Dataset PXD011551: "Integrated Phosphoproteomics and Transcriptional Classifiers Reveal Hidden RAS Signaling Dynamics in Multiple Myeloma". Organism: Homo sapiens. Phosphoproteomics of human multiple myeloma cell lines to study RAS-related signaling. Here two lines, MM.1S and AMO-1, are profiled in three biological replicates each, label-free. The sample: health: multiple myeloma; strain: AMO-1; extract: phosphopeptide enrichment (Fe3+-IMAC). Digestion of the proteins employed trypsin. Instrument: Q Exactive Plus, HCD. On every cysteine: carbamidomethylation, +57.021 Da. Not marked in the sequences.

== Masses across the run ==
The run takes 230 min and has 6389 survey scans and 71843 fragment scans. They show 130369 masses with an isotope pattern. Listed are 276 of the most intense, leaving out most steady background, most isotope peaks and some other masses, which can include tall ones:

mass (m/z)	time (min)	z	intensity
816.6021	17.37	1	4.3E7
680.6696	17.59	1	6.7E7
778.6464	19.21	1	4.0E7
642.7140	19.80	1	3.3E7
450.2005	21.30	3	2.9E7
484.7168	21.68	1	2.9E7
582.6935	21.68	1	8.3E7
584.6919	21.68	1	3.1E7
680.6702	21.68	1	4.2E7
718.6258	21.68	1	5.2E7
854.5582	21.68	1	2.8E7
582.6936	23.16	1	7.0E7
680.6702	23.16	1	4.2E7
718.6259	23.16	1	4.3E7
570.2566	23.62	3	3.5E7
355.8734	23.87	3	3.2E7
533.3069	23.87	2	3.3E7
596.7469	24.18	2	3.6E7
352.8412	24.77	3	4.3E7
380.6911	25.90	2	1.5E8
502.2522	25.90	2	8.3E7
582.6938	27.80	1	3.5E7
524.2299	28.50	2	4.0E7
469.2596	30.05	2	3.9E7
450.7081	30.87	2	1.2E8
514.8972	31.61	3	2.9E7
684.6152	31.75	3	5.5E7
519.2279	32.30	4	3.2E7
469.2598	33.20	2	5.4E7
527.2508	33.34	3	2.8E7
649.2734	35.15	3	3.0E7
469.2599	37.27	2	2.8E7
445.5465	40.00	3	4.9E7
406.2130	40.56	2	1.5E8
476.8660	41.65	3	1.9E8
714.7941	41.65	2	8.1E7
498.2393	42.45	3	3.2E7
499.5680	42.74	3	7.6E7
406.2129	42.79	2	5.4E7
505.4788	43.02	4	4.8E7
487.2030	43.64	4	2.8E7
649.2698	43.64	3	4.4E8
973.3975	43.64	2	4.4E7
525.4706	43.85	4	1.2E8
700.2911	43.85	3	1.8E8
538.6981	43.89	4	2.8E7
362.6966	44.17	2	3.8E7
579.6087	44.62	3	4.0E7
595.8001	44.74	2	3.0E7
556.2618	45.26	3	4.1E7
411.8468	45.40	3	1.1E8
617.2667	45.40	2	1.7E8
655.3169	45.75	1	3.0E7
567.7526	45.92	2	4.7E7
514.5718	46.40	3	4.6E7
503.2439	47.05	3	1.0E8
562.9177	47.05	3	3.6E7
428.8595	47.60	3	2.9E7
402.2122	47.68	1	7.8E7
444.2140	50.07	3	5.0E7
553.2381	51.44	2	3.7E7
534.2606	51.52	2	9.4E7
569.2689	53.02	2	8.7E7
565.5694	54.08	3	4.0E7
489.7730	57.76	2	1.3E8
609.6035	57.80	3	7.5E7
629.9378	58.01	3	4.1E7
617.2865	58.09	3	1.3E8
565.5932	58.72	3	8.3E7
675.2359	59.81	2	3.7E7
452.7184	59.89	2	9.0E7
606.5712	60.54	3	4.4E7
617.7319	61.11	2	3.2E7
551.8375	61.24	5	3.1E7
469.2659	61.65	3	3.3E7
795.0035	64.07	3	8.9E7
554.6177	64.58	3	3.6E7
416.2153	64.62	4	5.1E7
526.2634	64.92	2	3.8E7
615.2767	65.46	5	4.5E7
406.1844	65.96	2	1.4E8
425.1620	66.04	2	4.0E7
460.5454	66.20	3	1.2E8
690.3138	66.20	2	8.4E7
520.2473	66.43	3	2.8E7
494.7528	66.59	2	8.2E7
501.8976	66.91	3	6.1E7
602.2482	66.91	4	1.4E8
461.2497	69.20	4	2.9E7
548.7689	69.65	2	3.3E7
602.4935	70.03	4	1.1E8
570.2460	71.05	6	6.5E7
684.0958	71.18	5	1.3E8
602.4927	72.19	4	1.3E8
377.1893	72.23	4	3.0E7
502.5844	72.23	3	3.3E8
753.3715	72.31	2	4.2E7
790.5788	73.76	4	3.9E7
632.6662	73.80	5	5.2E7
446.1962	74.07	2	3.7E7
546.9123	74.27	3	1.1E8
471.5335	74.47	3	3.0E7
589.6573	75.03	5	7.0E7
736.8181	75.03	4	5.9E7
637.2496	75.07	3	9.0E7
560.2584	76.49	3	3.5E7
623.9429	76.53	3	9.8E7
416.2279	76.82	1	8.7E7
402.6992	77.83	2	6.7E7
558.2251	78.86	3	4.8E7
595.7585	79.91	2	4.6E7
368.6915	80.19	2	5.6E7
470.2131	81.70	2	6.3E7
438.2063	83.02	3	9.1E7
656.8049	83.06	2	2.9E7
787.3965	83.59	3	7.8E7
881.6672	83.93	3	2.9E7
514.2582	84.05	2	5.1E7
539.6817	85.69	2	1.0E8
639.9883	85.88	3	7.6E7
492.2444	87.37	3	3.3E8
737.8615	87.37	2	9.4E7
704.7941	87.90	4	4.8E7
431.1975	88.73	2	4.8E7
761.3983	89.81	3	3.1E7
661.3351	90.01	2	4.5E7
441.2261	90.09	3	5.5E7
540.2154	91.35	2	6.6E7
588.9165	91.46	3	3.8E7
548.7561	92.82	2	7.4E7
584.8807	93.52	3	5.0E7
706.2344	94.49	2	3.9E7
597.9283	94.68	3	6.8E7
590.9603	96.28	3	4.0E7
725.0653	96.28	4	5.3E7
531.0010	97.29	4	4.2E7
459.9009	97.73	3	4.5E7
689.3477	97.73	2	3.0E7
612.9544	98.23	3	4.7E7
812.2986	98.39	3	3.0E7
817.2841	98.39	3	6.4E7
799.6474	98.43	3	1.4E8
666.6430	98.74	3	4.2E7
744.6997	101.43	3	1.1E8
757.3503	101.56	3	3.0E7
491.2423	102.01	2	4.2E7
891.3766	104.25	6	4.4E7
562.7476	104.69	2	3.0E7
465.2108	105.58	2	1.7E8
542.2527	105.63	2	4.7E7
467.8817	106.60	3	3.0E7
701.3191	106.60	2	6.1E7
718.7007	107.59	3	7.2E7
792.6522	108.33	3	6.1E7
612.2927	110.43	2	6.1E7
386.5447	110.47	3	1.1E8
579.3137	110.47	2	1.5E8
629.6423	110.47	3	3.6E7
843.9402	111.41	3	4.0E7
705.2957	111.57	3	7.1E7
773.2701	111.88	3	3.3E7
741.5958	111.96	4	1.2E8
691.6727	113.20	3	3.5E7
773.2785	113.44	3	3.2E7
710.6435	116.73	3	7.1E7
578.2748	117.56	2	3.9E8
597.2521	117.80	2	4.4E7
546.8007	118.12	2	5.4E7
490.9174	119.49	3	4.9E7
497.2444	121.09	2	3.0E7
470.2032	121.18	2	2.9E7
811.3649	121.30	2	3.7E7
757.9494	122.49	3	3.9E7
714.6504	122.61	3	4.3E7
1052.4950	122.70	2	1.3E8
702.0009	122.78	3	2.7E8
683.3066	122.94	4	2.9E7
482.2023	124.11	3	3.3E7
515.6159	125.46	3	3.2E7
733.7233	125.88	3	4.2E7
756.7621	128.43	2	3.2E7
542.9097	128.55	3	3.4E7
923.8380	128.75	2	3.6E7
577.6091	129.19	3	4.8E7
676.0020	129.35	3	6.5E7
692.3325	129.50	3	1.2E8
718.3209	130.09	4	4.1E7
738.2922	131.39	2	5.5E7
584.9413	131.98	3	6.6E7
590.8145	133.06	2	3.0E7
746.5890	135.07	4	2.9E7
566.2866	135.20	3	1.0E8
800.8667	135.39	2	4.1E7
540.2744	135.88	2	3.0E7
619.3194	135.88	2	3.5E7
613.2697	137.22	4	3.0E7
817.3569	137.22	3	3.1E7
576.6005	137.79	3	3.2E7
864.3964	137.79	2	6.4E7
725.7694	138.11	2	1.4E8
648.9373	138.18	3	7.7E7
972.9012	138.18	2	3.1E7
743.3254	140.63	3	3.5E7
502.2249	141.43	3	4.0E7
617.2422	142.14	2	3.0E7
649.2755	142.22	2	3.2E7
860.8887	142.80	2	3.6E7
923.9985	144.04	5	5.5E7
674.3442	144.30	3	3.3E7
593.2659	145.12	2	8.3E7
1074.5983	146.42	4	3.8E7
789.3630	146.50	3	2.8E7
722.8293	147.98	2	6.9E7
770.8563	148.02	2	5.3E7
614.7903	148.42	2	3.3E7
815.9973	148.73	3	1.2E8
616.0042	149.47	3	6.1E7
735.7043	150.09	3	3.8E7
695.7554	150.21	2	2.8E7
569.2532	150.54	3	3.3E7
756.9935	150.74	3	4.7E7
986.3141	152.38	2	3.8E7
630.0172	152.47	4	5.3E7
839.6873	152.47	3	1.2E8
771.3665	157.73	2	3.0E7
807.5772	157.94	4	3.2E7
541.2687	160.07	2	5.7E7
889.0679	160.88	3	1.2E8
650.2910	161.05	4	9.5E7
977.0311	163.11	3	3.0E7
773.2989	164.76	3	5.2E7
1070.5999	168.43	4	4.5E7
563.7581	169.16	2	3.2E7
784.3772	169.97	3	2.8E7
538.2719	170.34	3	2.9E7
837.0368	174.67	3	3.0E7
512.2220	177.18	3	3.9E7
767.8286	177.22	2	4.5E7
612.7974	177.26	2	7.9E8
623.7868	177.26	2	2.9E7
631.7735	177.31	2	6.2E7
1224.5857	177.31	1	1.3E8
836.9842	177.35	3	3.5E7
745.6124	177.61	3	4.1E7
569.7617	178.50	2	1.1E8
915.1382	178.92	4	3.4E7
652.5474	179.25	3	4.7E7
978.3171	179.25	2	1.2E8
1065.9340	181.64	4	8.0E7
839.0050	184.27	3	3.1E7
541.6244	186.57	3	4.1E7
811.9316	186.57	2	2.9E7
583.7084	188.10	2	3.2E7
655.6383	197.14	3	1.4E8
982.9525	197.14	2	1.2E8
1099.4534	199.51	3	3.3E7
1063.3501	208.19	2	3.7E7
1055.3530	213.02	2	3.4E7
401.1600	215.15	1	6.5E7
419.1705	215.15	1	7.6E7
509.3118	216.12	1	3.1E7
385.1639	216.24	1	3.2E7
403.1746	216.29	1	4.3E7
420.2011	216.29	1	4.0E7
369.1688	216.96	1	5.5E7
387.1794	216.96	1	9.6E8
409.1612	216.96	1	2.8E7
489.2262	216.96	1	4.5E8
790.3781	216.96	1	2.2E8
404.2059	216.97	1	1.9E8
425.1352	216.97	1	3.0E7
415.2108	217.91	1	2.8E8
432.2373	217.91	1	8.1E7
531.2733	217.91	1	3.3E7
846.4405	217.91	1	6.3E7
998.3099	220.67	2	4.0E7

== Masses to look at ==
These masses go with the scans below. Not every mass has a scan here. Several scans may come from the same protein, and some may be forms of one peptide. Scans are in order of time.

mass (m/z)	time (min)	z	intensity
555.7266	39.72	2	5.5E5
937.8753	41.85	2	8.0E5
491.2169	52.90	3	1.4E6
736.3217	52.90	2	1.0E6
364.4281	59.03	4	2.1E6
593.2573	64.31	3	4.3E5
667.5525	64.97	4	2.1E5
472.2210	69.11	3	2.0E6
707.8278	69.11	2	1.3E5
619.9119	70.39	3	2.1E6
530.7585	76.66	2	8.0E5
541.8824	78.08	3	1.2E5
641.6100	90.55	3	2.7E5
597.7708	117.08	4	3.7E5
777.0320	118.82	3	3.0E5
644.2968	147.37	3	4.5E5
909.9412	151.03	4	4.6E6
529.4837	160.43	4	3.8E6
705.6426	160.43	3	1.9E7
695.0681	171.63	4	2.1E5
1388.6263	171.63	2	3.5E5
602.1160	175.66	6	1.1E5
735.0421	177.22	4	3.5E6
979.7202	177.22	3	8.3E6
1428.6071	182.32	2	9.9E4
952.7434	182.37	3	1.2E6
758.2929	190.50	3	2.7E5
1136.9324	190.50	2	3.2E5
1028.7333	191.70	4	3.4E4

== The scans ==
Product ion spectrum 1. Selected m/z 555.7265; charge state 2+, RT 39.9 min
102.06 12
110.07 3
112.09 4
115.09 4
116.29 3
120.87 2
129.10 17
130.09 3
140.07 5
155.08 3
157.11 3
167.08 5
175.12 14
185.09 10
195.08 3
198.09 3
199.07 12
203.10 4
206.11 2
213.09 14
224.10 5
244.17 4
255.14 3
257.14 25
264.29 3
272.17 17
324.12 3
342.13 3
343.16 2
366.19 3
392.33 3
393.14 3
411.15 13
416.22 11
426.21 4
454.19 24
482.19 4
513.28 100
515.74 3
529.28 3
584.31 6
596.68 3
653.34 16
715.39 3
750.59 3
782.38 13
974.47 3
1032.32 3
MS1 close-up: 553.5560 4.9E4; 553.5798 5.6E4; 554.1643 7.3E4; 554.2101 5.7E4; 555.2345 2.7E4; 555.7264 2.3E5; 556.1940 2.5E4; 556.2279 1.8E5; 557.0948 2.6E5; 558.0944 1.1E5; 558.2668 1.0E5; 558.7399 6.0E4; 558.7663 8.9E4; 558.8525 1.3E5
Labelled peaks:
102.06,a1
112.09,imm R-NH3
155.08,internal PG
157.11,y1-H2O
167.08,internal SP-H2O
175.12,y1
185.09,internal SP
203.10,a2
213.09,b2-H2O
255.14,y2-NH3
257.14,y5^2+
272.17,y2
342.13,b3-H2O
416.22,y4
513.28,y5
584.31,y6
653.34,y7-H3PO4
782.38,y8-H3PO4
Interpretation: ETES(ph)APGSPR
Confidence in the match: almost certain
From: La-related protein 1 (LARP1, Q6PKG0)

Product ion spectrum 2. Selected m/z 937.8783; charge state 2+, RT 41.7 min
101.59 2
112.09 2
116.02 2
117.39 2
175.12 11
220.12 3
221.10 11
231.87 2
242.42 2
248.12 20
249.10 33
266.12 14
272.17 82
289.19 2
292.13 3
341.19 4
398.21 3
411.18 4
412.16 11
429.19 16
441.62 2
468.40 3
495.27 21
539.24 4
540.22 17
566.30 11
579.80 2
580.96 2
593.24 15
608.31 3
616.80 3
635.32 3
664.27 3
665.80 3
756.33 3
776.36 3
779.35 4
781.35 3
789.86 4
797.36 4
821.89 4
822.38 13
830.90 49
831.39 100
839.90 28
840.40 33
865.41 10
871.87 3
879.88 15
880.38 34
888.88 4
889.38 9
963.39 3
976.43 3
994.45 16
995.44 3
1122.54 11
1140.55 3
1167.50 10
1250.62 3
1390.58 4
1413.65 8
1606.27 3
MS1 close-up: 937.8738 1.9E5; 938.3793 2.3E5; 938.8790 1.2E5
Labelled peaks:
112.09,imm R-NH3
175.12,y1
248.12,b2-H2O
249.10,b2-NH3
266.12,b2
272.17,y2
341.19,y3-H3PO4
398.21,y4-H3PO4
411.18,b3-H2O
412.16,b3-NH3
429.19,b3
495.27,y5-H3PO4
539.24,b4-H2O
540.22,b4-NH3
566.30,y6-H3PO4
593.24,y5
756.33,y13-H3PO4^2+
797.36,b6-NH3
888.88,p-H3PO4^2+
963.39,y9-H3PO4
Interpretation: QHYQKETES(ph)APGS(ph)PR
Confidence in the match: about even
Runners-up: QHYQKET(ph)ESAPGS(ph)PR [about even]
The peaks do not settle the modification site.
From: La-related protein 1 (LARP1, Q6PKG0)

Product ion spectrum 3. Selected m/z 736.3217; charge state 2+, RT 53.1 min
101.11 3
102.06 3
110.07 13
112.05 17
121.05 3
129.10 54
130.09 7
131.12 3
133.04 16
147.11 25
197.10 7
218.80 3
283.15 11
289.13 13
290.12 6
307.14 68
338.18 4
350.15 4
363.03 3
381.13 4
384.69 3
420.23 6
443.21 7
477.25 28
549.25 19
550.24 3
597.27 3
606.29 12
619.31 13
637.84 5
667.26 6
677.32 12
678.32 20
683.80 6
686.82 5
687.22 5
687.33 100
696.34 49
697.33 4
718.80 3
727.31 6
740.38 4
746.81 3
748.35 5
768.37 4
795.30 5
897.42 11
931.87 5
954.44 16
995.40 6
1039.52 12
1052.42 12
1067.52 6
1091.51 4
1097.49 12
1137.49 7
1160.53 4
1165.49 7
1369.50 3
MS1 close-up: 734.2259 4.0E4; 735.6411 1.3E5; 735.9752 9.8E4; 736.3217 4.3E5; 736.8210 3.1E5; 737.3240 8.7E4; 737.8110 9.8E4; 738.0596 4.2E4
Labelled peaks:
101.11,imm K
102.06,imm E
129.10,y1-H2O
130.09,y1-NH3
133.04,imm C(cam)
147.11,y1
197.10,b2-NH3
283.15,b3-H3PO4
289.13,y2-H2O
290.12,y2-NH3
307.14,y2
381.13,b3
384.69,b9-H3PO4^2+
420.23,y3
477.25,y4
606.29,y5
667.26,b7
677.32,y6
687.33,p-H3PO4^2+
697.33,b8-H3PO4
727.31,p-H2O^2+
768.37,b9-H3PO4
795.30,b8
897.42,b10-H3PO4
954.44,b11-H3PO4
995.40,b10
1052.42,b11
1067.52,b12-H3PO4
1091.51,y11
1160.53,y12-H3PO4
1165.49,b12
Interpretation: GRS(ph)GSAAQAEGLCK
Confidence in the match: highly likely
Runners-up: GRSGS(ph)AAQAEGLCK [less likely]
The peaks do not settle the modification site.
From: Dol-P-Man:Man(5)GlcNAc(2)-PP-Dol alpha-1,3-mannosyltransferase (ALG3, Q92685)

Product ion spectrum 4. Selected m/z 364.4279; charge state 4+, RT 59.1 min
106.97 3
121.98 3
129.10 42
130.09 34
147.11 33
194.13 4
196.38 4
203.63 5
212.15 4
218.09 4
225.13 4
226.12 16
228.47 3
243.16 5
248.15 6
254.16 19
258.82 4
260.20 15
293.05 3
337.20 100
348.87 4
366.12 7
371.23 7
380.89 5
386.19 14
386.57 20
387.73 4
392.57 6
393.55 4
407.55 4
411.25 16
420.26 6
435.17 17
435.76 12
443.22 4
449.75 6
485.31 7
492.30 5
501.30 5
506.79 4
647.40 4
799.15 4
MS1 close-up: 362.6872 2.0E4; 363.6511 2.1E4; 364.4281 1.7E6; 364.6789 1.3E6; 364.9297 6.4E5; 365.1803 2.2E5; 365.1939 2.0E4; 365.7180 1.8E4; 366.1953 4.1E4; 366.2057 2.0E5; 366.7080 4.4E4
Labelled peaks:
129.10,y1-H2O
130.09,y1-NH3
147.11,y1
218.09,b3^2+
226.12,internal PQ
243.16,y4^2+
248.15,y6^3+
254.16,internal PR
260.20,y2
337.20,b3-H3PO4
371.23,y3-NH3
386.19,b6-H3PO4^2+
411.25,y7-H2O^2+
420.26,y7^2+
435.17,b3
485.31,y4
Interpretation: T(ph)PRT(ph)PRTPQLK
Confidence in the match: more likely than not
Runners-up: T(ph)PRTPRT(ph)PQLK [less likely]
The peaks do not settle the modification site.
From: La-related protein 1 (LARP1, Q6PKG0)

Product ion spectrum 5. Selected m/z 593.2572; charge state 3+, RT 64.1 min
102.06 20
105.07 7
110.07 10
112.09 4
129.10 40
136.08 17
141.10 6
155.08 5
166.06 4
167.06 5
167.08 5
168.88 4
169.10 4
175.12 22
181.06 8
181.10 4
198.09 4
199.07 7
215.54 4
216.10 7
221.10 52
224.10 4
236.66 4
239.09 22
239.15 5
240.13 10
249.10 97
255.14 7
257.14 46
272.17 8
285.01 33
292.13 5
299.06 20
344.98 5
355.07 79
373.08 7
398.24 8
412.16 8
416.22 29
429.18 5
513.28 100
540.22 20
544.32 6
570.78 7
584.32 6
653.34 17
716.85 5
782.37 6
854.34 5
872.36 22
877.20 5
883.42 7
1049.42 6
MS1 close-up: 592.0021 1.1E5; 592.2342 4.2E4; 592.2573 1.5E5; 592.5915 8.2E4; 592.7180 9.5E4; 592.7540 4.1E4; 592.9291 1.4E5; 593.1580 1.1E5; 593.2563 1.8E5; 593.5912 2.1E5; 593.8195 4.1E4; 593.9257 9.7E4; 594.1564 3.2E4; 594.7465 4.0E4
Relative to scan 1, this peptide measures about 667.31 Da heavier. The peaks in common include scan 1's y1, y2, y4, y5, y5^2+ and y6.
Labelled peaks:
102.06,imm E
110.07,imm H
112.09,imm R-NH3
136.08,imm Y
141.10,internal AP-CO
155.08,internal PG
169.10,internal AP
175.12,y1
221.10,a2
249.10,b2
255.14,y2-NH3
257.14,y5^2+
272.17,y2
292.13,internal YQ
412.16,b3
416.22,y4
513.28,y5
540.22,b4
570.78,y11-H3PO4^2+
584.32,y6
653.34,y7-H3PO4
782.37,y8-H3PO4
883.42,y9-H3PO4
Interpretation: (pyro)-QHYQKETES(ph)APGSPR
Confidence in the match: highly likely
From: La-related protein 1 (LARP1, Q6PKG0)

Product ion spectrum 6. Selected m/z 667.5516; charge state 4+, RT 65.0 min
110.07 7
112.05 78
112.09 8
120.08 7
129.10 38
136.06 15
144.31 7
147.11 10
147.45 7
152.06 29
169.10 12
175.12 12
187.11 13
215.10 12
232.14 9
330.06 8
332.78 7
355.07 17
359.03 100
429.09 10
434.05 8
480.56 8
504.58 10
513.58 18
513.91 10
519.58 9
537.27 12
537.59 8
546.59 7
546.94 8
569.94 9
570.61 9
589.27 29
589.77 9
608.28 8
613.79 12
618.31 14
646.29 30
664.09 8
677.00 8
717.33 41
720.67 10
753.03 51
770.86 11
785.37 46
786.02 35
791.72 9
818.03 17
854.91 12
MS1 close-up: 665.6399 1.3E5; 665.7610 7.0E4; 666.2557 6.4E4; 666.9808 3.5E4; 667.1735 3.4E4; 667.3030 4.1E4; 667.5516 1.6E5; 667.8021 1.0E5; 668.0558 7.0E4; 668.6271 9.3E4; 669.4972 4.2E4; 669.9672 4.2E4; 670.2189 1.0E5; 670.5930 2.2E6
Labelled peaks:
110.07,imm H
112.09,imm R-NH3
175.12,y1
187.11,a2
215.10,b2
232.14,y2
589.27,y7
646.29,y8
717.33,y9
818.03,y24^3+
Interpretation: VDPPMGEEGNHKRHS(ph)VVAGGGGGEGR isolated at M+1
Confidence in the match: less likely
Runners-up: VDPPMGEEGN(deam)HKRHS(ph)VVAGGGGGEGR [less likely]
Deamidation and a 13C precursor both add about 1 Da.
From: La-related protein 1 (LARP1, Q6PKG0), if the peptide is right

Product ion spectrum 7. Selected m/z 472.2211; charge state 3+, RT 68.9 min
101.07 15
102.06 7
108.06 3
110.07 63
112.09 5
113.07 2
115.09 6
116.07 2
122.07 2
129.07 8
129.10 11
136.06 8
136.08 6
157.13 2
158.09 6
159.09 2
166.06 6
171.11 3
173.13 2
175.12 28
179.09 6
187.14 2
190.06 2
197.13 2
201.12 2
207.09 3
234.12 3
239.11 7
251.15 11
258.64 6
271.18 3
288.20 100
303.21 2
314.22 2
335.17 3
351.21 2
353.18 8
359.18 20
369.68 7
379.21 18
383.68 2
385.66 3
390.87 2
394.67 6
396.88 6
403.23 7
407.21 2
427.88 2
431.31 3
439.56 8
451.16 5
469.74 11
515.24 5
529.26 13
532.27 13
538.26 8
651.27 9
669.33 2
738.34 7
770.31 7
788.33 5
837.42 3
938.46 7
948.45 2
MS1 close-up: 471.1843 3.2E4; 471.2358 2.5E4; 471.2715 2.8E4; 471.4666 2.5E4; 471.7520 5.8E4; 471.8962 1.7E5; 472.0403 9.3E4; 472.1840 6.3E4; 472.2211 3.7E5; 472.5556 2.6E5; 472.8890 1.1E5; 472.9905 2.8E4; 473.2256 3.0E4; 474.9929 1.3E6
Labelled peaks:
101.07,a2
102.06,imm E
110.07,imm H
112.09,imm R-NH3
129.07,b2
158.09,y1-NH3
173.13,internal TV-CO
175.12,y1
201.12,internal TV
239.11,internal HT
251.15,internal LH
271.18,y2-NH3
288.20,y2
335.17,y5^2+
351.21,a4
369.68,y6-H3PO4^2+
379.21,b4
403.23,y3
439.56,p-H3PO4^3+
469.74,y8-H3PO4^2+
515.24,y4-NH3
532.27,y4
538.26,y9-H3PO4^2+
669.33,y5
837.42,y7-H3PO4
938.46,y8-H3PO4
Interpretation: GALHTVS(ph)HEDIR
Confidence in the match: almost certain
From: Liprin-alpha-1 (PPFIA1, Q13136)

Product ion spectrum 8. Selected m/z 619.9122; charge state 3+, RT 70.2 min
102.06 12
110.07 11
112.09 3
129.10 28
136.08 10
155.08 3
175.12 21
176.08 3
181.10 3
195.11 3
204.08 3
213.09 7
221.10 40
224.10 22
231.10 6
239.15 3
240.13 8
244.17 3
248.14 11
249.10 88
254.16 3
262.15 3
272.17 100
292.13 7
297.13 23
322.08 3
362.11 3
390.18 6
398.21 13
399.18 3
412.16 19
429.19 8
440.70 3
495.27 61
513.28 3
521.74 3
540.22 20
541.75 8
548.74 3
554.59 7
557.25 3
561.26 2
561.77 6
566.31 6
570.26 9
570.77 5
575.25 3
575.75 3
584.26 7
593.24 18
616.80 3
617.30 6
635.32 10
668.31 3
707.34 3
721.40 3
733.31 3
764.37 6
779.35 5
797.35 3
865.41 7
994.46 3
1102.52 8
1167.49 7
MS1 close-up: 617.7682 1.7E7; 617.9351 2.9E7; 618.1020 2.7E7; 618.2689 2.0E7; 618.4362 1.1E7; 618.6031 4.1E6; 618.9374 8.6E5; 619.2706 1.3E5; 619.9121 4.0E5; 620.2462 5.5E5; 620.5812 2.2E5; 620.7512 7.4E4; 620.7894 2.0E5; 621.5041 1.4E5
Against scan 5, the neutral mass is about 79.97 Da heavier. The peaks in common include that scan's b2, b3, b4, y1 and y2. Moved by the same mass, divided by the ion's charge: that scan's y5 to 593.24, y5^2+ to 297.13.
Labelled peaks:
102.06,imm E
110.07,imm H
112.09,imm R-NH3
136.08,imm Y
155.08,internal PG
175.12,y1
213.09,internal ET-H2O
221.10,a2
231.10,internal ET
248.14,y5-H3PO4^2+
249.10,b2
254.16,y2-H2O
272.17,y2
292.13,internal YQ
297.13,y5^2+
322.08,internal PGS(ph)
390.18,b6-H2O^2+
398.21,y4-H3PO4
399.18,b6^2+
412.16,b3
429.19,internal HYQ
440.70,b7-H2O^2+
495.27,y5-H3PO4
540.22,b4
548.74,b9-H3PO4^2+
566.31,y6-H3PO4
584.26,b10-H3PO4^2+
593.24,y5
668.31,b5
733.31,y7-H3PO4
779.35,b6-H2O
Interpretation: (pyro)-QHYQKETES(ph)APGS(ph)PR
Confidence in the match: about even
Runners-up: (pyro)-QHYQKET(ph)ESAPGS(ph)PR [about even]
The peaks do not settle the modification site.
From: La-related protein 1 (LARP1, Q6PKG0)

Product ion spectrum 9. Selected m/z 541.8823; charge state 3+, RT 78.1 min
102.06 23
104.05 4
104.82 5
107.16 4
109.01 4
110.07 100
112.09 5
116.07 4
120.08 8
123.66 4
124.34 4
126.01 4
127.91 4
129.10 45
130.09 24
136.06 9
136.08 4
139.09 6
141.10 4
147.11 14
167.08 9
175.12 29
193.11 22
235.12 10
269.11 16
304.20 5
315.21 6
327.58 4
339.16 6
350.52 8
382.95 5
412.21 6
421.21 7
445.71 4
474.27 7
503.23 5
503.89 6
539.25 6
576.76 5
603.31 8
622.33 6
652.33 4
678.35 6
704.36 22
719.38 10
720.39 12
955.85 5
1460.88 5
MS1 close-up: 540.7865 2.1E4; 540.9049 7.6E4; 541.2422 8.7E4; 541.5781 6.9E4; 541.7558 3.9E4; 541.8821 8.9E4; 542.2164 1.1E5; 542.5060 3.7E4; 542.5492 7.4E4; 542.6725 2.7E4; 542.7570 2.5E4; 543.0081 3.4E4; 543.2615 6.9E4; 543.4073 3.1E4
Labelled peaks:
102.06,imm E
104.05,imm M
110.07,imm H
112.09,imm R-NH3
175.12,y1
269.11,b2
412.21,y7-H2O^2+
421.21,y7^2+
474.27,y4
603.31,y5
704.36,y6
Interpretation: HMS(ph)SMEHTEEGLR
Confidence in the match: about even
Runners-up: HMSS(ph)MEHTEEGLR [about even]
The peaks do not settle the modification site.
From: BCAS3 microtubule associated cell migration factor (BCAS3, Q9H6U6)

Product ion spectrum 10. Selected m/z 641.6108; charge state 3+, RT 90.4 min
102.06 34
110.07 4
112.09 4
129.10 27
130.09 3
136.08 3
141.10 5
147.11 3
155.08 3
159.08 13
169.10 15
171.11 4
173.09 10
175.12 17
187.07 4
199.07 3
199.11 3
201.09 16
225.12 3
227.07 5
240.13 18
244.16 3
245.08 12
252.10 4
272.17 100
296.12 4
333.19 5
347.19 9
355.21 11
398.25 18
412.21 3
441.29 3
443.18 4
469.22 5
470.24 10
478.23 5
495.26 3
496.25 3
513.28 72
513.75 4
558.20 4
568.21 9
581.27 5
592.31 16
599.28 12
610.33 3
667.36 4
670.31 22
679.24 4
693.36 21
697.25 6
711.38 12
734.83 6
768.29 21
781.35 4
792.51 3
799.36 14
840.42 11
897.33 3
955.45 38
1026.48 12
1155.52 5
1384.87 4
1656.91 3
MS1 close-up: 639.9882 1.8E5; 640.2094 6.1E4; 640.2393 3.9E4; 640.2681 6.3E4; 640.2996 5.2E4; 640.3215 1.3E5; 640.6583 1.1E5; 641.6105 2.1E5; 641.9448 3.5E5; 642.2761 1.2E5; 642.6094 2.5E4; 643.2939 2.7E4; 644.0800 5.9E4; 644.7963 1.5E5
Labelled peaks:
102.06,imm E
112.09,imm R-NH3
159.08,internal DA-CO
171.11,internal PT-CO
173.09,internal AE-CO
175.12,y1
187.07,internal DA
199.11,internal PT
201.09,internal AE
227.07,internal ED-H2O
245.08,internal ED
272.17,y2
347.19,b6-H2O^2+
355.21,y3-H3PO4
398.25,b3
443.18,internal DPTE
469.22,b8-H2O^2+
470.24,y4-H3PO4
478.23,b8^2+
495.26,b4-H2O
496.25,b4-NH3
513.28,b4
513.75,b9^2+
568.21,y4
592.31,b5-H2O
599.28,y5-H3PO4
610.33,b5
670.31,y6-H3PO4
679.24,y5-H2O
693.36,b6-H2O
697.25,y5
711.38,b6
768.29,y6
799.36,y7-H3PO4
840.42,b7
897.33,y7
955.45,b8
1026.48,b9
1155.52,b10
Interpretation: RIQDPTEDAEAEDT(ph)PR
Confidence in the match: almost certain
From: Histone-lysine N-methyltransferase NSD2 (NSD2, O96028)

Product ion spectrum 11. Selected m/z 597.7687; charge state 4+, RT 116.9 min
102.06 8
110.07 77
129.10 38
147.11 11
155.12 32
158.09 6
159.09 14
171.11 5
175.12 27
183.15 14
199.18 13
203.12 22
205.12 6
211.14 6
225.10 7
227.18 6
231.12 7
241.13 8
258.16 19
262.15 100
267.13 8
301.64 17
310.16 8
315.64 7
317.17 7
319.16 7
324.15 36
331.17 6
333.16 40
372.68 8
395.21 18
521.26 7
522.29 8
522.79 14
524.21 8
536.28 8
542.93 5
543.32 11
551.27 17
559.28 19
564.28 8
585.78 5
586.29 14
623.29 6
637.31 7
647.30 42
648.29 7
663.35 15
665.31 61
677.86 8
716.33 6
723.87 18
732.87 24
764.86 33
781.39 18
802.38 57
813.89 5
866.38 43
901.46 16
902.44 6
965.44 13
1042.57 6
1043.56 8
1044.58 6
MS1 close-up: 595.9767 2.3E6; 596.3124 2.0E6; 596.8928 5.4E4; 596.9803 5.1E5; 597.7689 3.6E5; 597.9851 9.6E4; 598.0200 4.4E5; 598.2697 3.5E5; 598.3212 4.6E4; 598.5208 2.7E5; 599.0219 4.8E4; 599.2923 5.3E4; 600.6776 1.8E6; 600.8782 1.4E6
Labelled peaks:
102.06,imm E
110.07,imm H
158.09,y1-NH3
159.09,imm W
175.12,y1
183.15,internal PL-CO
211.14,internal PL
225.10,internal HS
241.13,b2-NH3
258.16,b2
262.15,y2
333.16,b6-H3PO4^2+
395.21,b3
524.21,y4
551.27,b5-H3PO4
559.28,y5-CH4SO
623.29,y5
663.35,internal PLESHV
665.31,b6-H3PO4
716.33,y12^2+
732.87,y13-CH4SO^2+
764.86,y13^2+
802.38,y7-CH4SO
866.38,y7
901.46,y8-CH4SO
965.44,y8
Interpretation: TRHSS(ph)NPPLESHVGWVM(ox)DSR
Confidence in the match: about even
Runners-up: TRHS(ph)SNPPLESHVGWVM(ox)DSR [about even]
The peaks do not settle the modification site.
From: La-related protein 1 (LARP1, Q6PKG0)

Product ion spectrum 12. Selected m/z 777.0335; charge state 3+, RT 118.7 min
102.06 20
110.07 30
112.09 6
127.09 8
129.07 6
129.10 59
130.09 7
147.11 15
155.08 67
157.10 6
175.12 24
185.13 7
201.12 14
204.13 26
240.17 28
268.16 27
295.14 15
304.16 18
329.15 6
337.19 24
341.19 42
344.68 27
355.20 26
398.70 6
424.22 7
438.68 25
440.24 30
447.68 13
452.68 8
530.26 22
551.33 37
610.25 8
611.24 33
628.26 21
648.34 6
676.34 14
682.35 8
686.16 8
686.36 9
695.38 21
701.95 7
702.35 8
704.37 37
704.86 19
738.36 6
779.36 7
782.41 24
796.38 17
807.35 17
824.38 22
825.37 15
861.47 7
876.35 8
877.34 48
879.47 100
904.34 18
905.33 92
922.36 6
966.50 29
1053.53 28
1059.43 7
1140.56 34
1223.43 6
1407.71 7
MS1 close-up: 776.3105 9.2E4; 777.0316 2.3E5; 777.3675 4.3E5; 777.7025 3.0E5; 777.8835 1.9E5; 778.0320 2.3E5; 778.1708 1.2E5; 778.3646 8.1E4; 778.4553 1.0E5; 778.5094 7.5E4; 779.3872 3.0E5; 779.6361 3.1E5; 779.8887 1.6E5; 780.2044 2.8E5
Labelled peaks:
110.07,imm H
112.09,imm R-NH3
127.09,internal PG-CO
129.10,y1-H2O
130.09,y1-NH3
147.11,y1
155.08,internal PG
201.12,internal LS
204.13,y2
268.16,internal PGL
329.15,internal SPSG
341.19,y3
355.20,internal PGLS
440.24,y9^2+
452.68,b8-H2O^2+
551.33,y5
628.26,b6-H3PO4
695.38,y7
704.37,y15^2+
782.41,y8
824.38,b8-H3PO4
861.47,y9-H2O
879.47,y9
904.34,b8-H2O
905.33,b8-NH3
922.36,b8
966.50,y10
1053.53,y11
1140.56,y12
1407.71,y15
Interpretation: QGGRCS(ph)PVPGLSSSPSGSPLHGK
Confidence in the match: almost certain
From: BCAS3 microtubule associated cell migration factor (BCAS3, Q9H6U6)

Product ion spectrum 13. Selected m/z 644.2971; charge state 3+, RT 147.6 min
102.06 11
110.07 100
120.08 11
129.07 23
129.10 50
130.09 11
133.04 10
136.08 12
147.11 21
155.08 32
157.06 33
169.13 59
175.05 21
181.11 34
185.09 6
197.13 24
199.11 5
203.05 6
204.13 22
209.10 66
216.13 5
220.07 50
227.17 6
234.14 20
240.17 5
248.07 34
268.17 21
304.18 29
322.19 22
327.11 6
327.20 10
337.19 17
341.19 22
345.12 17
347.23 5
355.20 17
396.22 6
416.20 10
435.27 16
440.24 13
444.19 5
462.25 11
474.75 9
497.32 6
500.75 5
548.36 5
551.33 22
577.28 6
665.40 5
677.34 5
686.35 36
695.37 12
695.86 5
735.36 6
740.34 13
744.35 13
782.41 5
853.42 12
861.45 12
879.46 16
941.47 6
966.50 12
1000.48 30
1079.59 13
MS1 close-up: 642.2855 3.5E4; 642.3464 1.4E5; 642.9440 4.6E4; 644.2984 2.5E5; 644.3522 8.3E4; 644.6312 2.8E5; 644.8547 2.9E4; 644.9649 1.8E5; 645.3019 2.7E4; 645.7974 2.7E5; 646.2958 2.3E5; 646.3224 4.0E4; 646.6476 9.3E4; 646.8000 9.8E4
Against scan 12, this peptide measures about 398.21 Da lighter. The peaks in common include scan 12's y1, y2, y3, y5, y8, y9 and y9^2+.
Labelled peaks:
110.07,imm H
129.10,y1-H2O
130.09,y1-NH3
133.04,a1
147.11,y1
204.13,y2
220.07,a2
248.07,b2
268.17,internal PGL
327.11,b3-H2O
341.19,y3
345.12,b3
355.20,internal PGLS
416.20,a4
440.24,y9^2+
444.19,b4
474.75,y10-H3PO4^2+
551.33,y5
695.37,y15-H3PO4^2+
744.35,y15^2+
782.41,y8
861.45,y9-H2O
879.46,y9
Interpretation: CSPVPGLSSS(ph)PSGSPLHGK
Confidence in the match: about even
Runners-up: CSPVPGLSS(ph)SPSGSPLHGK [less likely]; CSPVPGLS(ph)SSPSGSPLHGK [less likely]
The peaks do not settle the modification site.
From: BCAS3 microtubule associated cell migration factor (BCAS3, Q9H6U6)
Probable co-eluting peptide: HALIIYDDLSK (2+), giving b2 209.10, y2 234.14, b3 322.19, y3 347.23, b4 435.27, y4 462.25, y5 577.28, y6 740.34, b8 941.47, y9 1079.59

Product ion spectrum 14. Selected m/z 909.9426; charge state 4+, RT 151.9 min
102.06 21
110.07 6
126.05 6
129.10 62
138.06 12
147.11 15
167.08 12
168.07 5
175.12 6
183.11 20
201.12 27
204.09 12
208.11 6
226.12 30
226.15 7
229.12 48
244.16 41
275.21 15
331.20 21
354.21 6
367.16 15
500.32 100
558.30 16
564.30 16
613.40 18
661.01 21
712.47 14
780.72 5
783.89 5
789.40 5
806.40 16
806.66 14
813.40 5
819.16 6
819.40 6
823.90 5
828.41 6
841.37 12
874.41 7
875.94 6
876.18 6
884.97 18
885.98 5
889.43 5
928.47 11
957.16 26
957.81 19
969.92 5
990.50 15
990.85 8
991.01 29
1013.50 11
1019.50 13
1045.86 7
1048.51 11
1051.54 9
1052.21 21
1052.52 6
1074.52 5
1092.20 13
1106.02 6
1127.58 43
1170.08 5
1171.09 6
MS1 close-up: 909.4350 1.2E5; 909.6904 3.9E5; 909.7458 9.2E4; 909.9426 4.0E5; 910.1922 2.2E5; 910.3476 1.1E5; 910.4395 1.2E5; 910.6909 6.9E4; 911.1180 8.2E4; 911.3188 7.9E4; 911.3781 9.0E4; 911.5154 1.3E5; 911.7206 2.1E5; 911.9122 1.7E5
Labelled peaks: no ion series assigned
Interpretation: unassigned

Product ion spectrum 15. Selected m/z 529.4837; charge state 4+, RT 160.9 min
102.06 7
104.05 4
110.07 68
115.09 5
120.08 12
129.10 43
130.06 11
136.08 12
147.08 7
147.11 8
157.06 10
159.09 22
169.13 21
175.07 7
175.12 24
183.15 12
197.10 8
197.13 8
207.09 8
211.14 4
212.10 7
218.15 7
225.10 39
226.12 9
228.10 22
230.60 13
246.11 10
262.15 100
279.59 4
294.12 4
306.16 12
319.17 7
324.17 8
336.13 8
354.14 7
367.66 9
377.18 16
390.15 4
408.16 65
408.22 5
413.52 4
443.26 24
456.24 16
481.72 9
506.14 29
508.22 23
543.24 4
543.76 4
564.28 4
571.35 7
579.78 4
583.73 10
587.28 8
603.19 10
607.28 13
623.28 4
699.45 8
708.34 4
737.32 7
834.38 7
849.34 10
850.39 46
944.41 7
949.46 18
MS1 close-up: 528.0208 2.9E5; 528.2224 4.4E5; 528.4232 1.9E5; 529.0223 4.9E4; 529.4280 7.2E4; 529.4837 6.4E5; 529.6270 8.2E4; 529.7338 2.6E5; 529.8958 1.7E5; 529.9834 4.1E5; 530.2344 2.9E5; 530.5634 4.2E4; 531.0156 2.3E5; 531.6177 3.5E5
Labelled peaks:
102.06,imm E
104.05,imm M
110.07,imm H
159.09,imm W
175.12,y1
183.15,internal PL-CO
197.10,a2
207.09,b2-H2O
211.14,internal PL
212.10,internal NP
225.10,b2
262.15,y2
294.12,b3-H3PO4
306.16,internal SHV-H2O
324.17,internal SHV
336.13,internal ESH-H2O
354.14,internal ESH
377.18,y3
408.16,b4-H3PO4
506.14,b4
508.22,y4
543.76,y9^2+
564.28,internal PLESH
583.73,b10^2+
587.28,y10^2+
603.19,b5
607.28,y5
708.34,y12^2+
850.39,y7
949.46,y8
Interpretation: HSS(ph)NPPLESHVGWVMDSR
Confidence in the match: highly likely
Runners-up: HS(ph)SNPPLESHVGWVMDSR [less likely]
The peaks do not settle the modification site.
From: La-related protein 1 (LARP1, Q6PKG0)

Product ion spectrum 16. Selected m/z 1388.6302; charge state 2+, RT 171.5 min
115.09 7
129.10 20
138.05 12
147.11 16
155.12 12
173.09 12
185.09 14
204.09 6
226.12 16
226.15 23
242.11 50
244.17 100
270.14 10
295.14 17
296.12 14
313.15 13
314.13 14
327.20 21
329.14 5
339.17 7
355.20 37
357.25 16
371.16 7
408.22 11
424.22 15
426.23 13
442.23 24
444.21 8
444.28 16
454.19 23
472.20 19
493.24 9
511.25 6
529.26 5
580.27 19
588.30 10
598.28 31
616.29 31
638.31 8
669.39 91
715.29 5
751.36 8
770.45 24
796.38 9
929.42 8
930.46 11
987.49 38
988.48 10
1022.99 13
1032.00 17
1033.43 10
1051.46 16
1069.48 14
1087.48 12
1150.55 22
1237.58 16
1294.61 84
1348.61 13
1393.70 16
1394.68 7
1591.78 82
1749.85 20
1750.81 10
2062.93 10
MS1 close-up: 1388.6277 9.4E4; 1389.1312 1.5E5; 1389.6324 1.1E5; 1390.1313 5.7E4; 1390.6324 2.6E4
Labelled peaks:
129.10,y1-H2O
147.11,y1
173.09,b2
185.09,internal PS
226.12,internal PQ
226.15,y2-H2O
242.11,b3-H2O
244.17,y2
295.14,internal PQS-H2O
296.12,internal PSE-H2O
313.15,internal PQS
314.13,internal PSE
355.20,b4-H2O
357.25,y3
371.16,internal PSEG
426.23,internal PQSL
442.23,b5-H2O
444.28,y4
472.20,internal PSEGT
529.26,b6-H2O
616.29,b7-H3PO4
669.39,y6
770.45,y7
929.42,b10-H3PO4
930.46,y8
987.49,y9
1022.99,y20-H2O^2+
1032.00,y20^2+
1087.48,b12-H3PO4
1150.55,y10
1237.58,y11
1294.61,y12
1591.78,y15
1749.85,y17
Interpretation: TASISSS(ph)PSEGTPTVGSYGCTPQSLPK
Confidence in the match: about even
Runners-up: TAS(ph)ISSSPSEGTPTVGSYGCTPQSLPK [less likely]; TASISS(ph)SPSEGTPTVGSYGCTPQSLPK [less likely]; TASIS(ph)SSPSEGTPTVGSYGCTPQSLPK [less likely]
The peaks do not settle the modification site.
From: La-related protein 1 (LARP1, Q6PKG0)

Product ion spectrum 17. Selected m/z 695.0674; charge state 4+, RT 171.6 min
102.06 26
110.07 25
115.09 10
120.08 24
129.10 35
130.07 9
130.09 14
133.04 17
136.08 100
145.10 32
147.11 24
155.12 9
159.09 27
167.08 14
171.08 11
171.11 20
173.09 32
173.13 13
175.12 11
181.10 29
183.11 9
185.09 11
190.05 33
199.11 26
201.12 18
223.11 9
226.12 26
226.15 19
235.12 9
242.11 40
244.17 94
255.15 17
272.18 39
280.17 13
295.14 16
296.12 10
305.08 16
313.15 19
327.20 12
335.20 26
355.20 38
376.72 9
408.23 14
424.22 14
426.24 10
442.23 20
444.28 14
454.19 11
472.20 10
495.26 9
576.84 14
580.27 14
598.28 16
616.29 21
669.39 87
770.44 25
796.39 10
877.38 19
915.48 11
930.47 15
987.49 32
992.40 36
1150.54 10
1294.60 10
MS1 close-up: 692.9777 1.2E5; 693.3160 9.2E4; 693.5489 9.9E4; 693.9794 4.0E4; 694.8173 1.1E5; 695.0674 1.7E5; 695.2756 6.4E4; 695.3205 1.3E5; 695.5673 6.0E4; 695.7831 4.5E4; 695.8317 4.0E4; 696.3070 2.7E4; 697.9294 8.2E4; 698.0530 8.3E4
Labelled peaks:
102.06,imm E
129.10,y1-H2O
130.09,y1-NH3
133.04,imm C(cam)
136.08,imm Y
145.10,a2
147.11,y1
167.08,internal PS-H2O
171.11,internal TP-CO
173.09,b2
173.13,internal SI-CO
181.10,internal TP-H2O
183.11,internal SI-H2O
185.09,internal PS
199.11,internal TP
201.12,internal SI
226.12,internal PQ
226.15,y2-H2O
242.11,b3-H2O
244.17,y2
295.14,internal PQS-H2O
313.15,internal PQS
335.20,y6^2+
355.20,b4-H2O
376.72,y7-H2O^2+
426.24,internal PQSL
442.23,b5-H2O
444.28,y4
472.20,internal PSEGT
616.29,b7-H3PO4
669.39,y6
770.44,y7
796.39,y15^2+
930.47,y8
987.49,y9
1294.60,y12
Interpretation: TASISSS(ph)PSEGTPTVGSYGCTPQSLPK isolated at M+1
Confidence in the match: less likely
Runners-up: TAS(ph)ISSSPSEGTPTVGSYGCTPQSLPK isolated at M+1 [less likely]; TASISSSPSEGT(ph)PTVGSYGCTPQSLPK isolated at M+1 [less likely]; TASISS(ph)SPSEGTPTVGSYGCTPQSLPK isolated at M+1 [less likely]
The peaks do not settle the modification site.
From: La-related protein 1 (LARP1, Q6PKG0), if the peptide is right

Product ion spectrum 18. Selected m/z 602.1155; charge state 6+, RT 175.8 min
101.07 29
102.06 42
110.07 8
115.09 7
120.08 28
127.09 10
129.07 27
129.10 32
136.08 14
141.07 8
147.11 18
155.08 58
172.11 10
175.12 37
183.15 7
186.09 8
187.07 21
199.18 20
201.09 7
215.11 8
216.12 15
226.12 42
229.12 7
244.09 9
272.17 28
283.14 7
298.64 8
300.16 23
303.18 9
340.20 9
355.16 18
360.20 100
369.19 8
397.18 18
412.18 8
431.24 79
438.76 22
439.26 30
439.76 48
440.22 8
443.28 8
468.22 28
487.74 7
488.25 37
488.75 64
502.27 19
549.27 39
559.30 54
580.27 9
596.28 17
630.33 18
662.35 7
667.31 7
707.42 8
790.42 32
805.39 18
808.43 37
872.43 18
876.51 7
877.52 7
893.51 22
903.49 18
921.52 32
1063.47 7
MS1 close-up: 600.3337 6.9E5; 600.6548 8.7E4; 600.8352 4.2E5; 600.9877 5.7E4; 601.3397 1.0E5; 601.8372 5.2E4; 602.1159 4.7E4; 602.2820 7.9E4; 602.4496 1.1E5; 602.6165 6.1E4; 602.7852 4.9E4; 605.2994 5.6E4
Labelled peaks:
101.07,imm Q
102.06,a1
175.12,y1
186.09,internal GAG
215.11,y2-NH3
216.12,y5^2+
226.12,internal PGA
244.09,internal EGG
283.14,internal PGAG
303.18,y3
355.16,internal PGAE
360.20,y4
397.18,internal PGAGGG
412.18,internal PGAEG
431.24,y5
502.27,y6
549.27,y15^2+
559.30,y7
630.33,y8
662.35,b6-H2O
790.42,b7-H2O
808.43,b7
872.43,y12
903.49,b8-H2O
921.52,b8
Interpretation: ESPRPLQLPGAEGPAIS(ph)DGEEGGGEPGAGGGAAGAAGAGR
Confidence in the match: more likely than not
Runners-up: ES(ph)PRPLQLPGAEGPAISDGEEGGGEPGAGGGAAGAAGAGR [less likely]
The peaks do not settle the modification site.
From: La-related protein 1 (LARP1, Q6PKG0)

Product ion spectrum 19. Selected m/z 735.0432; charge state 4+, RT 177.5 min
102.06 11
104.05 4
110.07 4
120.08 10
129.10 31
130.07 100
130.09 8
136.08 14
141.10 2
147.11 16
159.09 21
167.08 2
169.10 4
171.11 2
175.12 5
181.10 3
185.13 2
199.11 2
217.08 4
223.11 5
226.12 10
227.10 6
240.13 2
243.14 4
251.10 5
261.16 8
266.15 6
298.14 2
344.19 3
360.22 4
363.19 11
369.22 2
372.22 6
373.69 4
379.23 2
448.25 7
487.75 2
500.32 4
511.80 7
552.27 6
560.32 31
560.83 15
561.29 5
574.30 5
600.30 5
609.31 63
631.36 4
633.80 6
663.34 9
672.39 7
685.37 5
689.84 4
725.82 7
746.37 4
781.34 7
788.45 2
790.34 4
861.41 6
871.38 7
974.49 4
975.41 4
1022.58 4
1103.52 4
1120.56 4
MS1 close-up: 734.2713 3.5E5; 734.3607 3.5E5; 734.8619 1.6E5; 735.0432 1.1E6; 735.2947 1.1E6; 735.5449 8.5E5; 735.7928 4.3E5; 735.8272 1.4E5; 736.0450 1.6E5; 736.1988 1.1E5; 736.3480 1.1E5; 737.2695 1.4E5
Labelled peaks:
102.06,imm E
120.08,imm F
129.10,y1-H2O
130.09,y1-NH3
136.08,imm Y
147.11,y1
159.09,imm W
226.12,b2-NH3
243.14,b2
261.16,y2
344.19,b3
360.22,y3
373.69,y6^2+
487.75,y8^2+
552.27,y9^2+
574.30,b5-H2O
631.36,y5
633.80,y10^2+
663.34,b6
725.82,y12-H3PO4^2+
746.37,y6
790.34,y13-H3PO4^2+
861.41,y7
974.49,y8
1103.52,y9
Interpretation: KNTFTAWS(ph)DEES(ph)DYEIDDRDVNK
Confidence in the match: highly likely
From: La-related protein 1 (LARP1, Q6PKG0)

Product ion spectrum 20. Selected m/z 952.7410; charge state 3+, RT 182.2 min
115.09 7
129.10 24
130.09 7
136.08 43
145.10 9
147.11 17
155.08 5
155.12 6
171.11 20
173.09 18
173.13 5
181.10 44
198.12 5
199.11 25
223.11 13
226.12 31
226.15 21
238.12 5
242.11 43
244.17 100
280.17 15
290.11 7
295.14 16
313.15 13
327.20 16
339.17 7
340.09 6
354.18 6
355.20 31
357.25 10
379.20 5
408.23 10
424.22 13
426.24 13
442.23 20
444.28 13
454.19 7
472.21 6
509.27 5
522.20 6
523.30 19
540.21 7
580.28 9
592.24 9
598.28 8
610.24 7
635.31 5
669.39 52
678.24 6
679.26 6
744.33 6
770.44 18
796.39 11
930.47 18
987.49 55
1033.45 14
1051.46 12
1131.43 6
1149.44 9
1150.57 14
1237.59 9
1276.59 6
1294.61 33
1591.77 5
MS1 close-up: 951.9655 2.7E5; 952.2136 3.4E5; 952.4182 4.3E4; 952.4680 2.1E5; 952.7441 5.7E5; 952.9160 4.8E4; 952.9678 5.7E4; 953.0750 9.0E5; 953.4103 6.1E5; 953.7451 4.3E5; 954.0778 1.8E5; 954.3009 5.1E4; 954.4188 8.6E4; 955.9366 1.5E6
Labelled peaks:
129.10,y1-H2O
130.09,y1-NH3
136.08,imm Y
145.10,a2
147.11,y1
155.08,b2-H2O
171.11,internal TP-CO
173.09,b2
181.10,internal TP-H2O
198.12,internal PQ-CO
199.11,internal TP
226.12,internal PQ
226.15,y2-H2O
242.11,b3-H3PO4
244.17,y2
295.14,internal PQS-H2O
313.15,internal PQS
340.09,b3
355.20,b4-H3PO4
357.25,y3
426.24,internal PQSL
442.23,b5-H3PO4
444.28,y4
472.21,internal PSEGT
522.20,b5-H2O
540.21,b5
669.39,y6
770.44,y7
796.39,y15^2+
930.47,y8
987.49,y9
1150.57,y10
1237.59,y11
1276.59,y12-H2O
1294.61,y12
1591.77,y15
Interpretation: TAS(ph)ISSS(ph)PSEGTPTVGSYGCTPQSLPK
Confidence in the match: about even
Runners-up: TAS(ph)ISSSPSEGT(ph)PTVGSYGCTPQSLPK [less likely]; TAS(ph)ISSSPS(ph)EGTPTVGSYGCTPQSLPK [less likely]; TAS(ph)ISS(ph)SPSEGTPTVGSYGCTPQSLPK [less likely]
The peaks do not settle the modification site.
From: La-related protein 1 (LARP1, Q6PKG0)

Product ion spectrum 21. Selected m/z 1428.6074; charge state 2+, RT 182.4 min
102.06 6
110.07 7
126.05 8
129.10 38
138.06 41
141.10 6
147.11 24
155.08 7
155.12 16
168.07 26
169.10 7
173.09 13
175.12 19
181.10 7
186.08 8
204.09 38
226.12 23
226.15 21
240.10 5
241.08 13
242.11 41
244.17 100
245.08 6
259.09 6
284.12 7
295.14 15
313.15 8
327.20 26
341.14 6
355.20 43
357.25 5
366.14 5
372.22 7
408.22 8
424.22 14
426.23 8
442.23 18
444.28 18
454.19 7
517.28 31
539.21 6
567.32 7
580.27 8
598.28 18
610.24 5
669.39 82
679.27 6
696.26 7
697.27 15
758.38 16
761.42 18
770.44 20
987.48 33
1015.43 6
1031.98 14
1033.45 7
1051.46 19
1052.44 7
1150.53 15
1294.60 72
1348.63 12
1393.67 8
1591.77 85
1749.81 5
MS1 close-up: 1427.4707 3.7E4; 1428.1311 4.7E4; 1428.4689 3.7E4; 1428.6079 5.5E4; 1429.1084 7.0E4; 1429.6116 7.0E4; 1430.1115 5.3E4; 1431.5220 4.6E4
Labelled peaks:
102.06,imm E
129.10,y1-H2O
147.11,y1
155.08,b2-H2O
173.09,b2
226.12,internal PQ
226.15,y2-H2O
242.11,b3-H3PO4
244.17,y2
295.14,internal PQS-H2O
313.15,internal PQS
355.20,b4-H3PO4
357.25,y3
426.23,internal PQSL
442.23,b5-H3PO4
444.28,y4
669.39,y6
696.26,b7-H3PO4
770.44,y7
987.48,y9
1031.98,y20^2+
1150.53,y10
1294.60,y12
1393.67,y13
1591.77,y15
Interpretation: TAS(ph)ISSS(ph)PSEGTPTVGSYGCTPQSLPK
Confidence in the match: about even
Runners-up: TASIS(ph)SS(ph)PSEGTPTVGSYGCTPQSLPK [less likely]; TAS(ph)ISS(ph)SPSEGTPTVGSYGCTPQSLPK [less likely]; TASISS(ph)S(ph)PSEGTPTVGSYGCTPQSLPK [less likely]
The peaks do not settle the modification site.
From: La-related protein 1 (LARP1, Q6PKG0), if the peptide is right

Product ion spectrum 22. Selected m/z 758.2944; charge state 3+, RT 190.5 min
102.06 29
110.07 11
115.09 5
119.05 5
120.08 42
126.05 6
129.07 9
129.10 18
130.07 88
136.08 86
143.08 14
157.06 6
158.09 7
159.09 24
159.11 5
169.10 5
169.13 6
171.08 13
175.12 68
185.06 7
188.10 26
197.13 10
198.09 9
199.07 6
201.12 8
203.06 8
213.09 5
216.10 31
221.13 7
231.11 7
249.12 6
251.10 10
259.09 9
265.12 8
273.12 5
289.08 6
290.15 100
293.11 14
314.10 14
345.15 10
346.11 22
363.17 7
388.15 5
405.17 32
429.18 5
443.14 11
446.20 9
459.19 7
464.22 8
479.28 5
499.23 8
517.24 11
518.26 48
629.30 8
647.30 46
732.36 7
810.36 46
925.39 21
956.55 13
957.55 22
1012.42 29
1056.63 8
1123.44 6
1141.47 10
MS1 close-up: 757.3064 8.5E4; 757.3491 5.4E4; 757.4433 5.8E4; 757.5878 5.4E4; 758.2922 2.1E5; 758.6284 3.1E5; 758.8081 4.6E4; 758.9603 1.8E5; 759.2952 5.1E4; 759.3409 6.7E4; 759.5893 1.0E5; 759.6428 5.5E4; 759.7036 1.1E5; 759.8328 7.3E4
Labelled peaks:
102.06,imm E
120.08,imm F
136.08,imm Y
158.09,y1-NH3
159.09,imm W
175.12,y1
185.06,internal SD-H2O
188.10,a2
198.09,b2-H2O
199.07,b2-NH3
203.06,internal SD
216.10,b2
221.13,internal TF-CO
231.11,internal TF-H2O
249.12,internal TF
259.09,internal EE
265.12,internal YE-CO
273.12,y2-NH3
290.15,y2
293.11,internal YE
345.15,b3-H2O
363.17,b3
388.15,y3-NH3
405.17,y3
446.20,b4-H2O
464.22,b4
517.24,b5-H2O
518.26,y4
647.30,y5
810.36,y6
925.39,y7
1012.42,y8
1123.44,y9-H2O
1141.47,y9
Interpretation: NTFTAWS(ph)DEESDYEIDDR
Confidence in the match: highly likely
From: La-related protein 1 (LARP1, Q6PKG0)

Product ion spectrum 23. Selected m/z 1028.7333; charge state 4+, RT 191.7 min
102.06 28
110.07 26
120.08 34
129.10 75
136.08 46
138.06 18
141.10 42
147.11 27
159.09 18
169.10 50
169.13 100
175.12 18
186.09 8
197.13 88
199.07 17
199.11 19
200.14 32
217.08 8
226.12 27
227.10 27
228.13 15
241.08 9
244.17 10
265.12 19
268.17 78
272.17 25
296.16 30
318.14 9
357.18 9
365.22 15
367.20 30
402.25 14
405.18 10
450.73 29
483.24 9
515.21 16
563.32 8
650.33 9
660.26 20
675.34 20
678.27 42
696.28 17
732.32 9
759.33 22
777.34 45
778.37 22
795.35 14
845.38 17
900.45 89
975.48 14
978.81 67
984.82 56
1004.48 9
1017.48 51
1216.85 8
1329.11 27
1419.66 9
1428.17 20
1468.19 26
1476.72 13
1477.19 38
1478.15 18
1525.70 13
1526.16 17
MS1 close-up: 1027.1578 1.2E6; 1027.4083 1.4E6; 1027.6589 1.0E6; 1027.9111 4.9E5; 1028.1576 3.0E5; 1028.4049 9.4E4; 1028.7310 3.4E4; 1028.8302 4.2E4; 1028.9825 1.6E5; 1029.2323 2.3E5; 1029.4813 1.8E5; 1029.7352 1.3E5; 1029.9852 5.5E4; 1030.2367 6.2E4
Labelled peaks:
102.06,imm E
110.07,imm H
129.10,y1-H2O
136.08,imm Y
147.11,y1
159.09,imm W
268.17,internal PVA
365.22,internal PVAP
483.24,internal PAWQ
515.21,b6-H2O
650.33,y6
678.27,b7-H2O
696.28,b7
777.34,b8-H2O
795.35,b8
1017.48,y26^3+
1428.17,y25-H3PO4^2+
1476.72,y26-H3PO4^2+
1525.70,y26^2+
Interpretation: GSESATYVPVAPPT(ph)PAWQPEIKPEPAWHDQDETSSVK
Confidence in the match: about even
From: La-related protein 1 (LARP1, Q6PKG0), if the peptide is right

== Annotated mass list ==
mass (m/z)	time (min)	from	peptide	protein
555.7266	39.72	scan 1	ETES(ph)APGSPR	LARP1
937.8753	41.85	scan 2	QHYQKETES(ph)APGS(ph)PR (site uncertain)	LARP1
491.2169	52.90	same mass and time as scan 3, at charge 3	GRS(ph)GSAAQAEGLCK (site uncertain)	ALG3
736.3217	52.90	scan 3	GRS(ph)GSAAQAEGLCK (site uncertain)	ALG3
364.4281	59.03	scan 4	T(ph)PRT(ph)PRTPQLK (site uncertain)	LARP1
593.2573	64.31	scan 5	(pyro)-QHYQKETES(ph)APGSPR	LARP1
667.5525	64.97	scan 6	VDPPMGEEGNHKRHS(ph)VVAGGGGGEGR isolated at M+1 (only a guess)	LARP1, if the peptide is right
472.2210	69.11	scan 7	GALHTVS(ph)HEDIR	PPFIA1
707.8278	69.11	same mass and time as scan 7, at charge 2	GALHTVS(ph)HEDIR	PPFIA1
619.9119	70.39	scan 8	(pyro)-QHYQKETES(ph)APGS(ph)PR (site uncertain)	LARP1
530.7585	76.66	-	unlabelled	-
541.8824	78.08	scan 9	HMS(ph)SMEHTEEGLR (site uncertain)	BCAS3
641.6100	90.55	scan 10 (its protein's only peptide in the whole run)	RIQDPTEDAEAEDT(ph)PR	NSD2 (rests on one peptide)
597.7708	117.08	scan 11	TRHSS(ph)NPPLESHVGWVM(ox)DSR (site uncertain)	LARP1
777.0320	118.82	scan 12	QGGRCS(ph)PVPGLSSSPSGSPLHGK	BCAS3
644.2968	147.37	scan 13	CSPVPGLSSS(ph)PSGSPLHGK (site uncertain)	BCAS3
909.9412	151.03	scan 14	unlabelled	-
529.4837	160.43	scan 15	HSS(ph)NPPLESHVGWVMDSR (site uncertain)	LARP1
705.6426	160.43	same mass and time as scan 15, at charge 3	HSS(ph)NPPLESHVGWVMDSR (site uncertain)	LARP1
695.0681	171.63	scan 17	TASISSS(ph)PSEGTPTVGSYGCTPQSLPK isolated at M+1 (only a guess)	LARP1, if the peptide is right
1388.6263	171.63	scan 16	TASISSS(ph)PSEGTPTVGSYGCTPQSLPK (site uncertain)	LARP1
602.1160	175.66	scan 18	ESPRPLQLPGAEGPAIS(ph)DGEEGGGEPGAGGGAAGAAGAGR (site uncertain)	LARP1
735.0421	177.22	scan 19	KNTFTAWS(ph)DEES(ph)DYEIDDRDVNK	LARP1
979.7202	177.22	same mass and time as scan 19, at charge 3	KNTFTAWS(ph)DEES(ph)DYEIDDRDVNK	LARP1
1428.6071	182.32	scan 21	TAS(ph)ISSS(ph)PSEGTPTVGSYGCTPQSLPK (uncertain)	LARP1, if the peptide is right
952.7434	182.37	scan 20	TAS(ph)ISSS(ph)PSEGTPTVGSYGCTPQSLPK (site uncertain)	LARP1
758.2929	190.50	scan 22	NTFTAWS(ph)DEESDYEIDDR	LARP1
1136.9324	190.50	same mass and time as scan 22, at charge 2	NTFTAWS(ph)DEESDYEIDDR	LARP1
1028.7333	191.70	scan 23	GSESATYVPVAPPT(ph)PAWQPEIKPEPAWHDQDETSSVK (uncertain)	LARP1, if the peptide is right

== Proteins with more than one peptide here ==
- Scans 1, 2, 4, 5, 8, 11, 15, 16, 18, 19, 20 and 22: 9 peptides of La-related protein 1 (LARP1, Q6PKG0). These scans cover residues 74-113, 509-523, 620-642, 782-792, 820-839 and 845-871 of its 1096 residues. Scans 6, 17, 21 and 23 may belong here too.
- Scans 9, 12 and 13: 3 peptides of BCAS3 microtubule associated cell migration factor (BCAS3, Q9H6U6). These scans cover residues 475-497 and 847-859 of its 928 residues.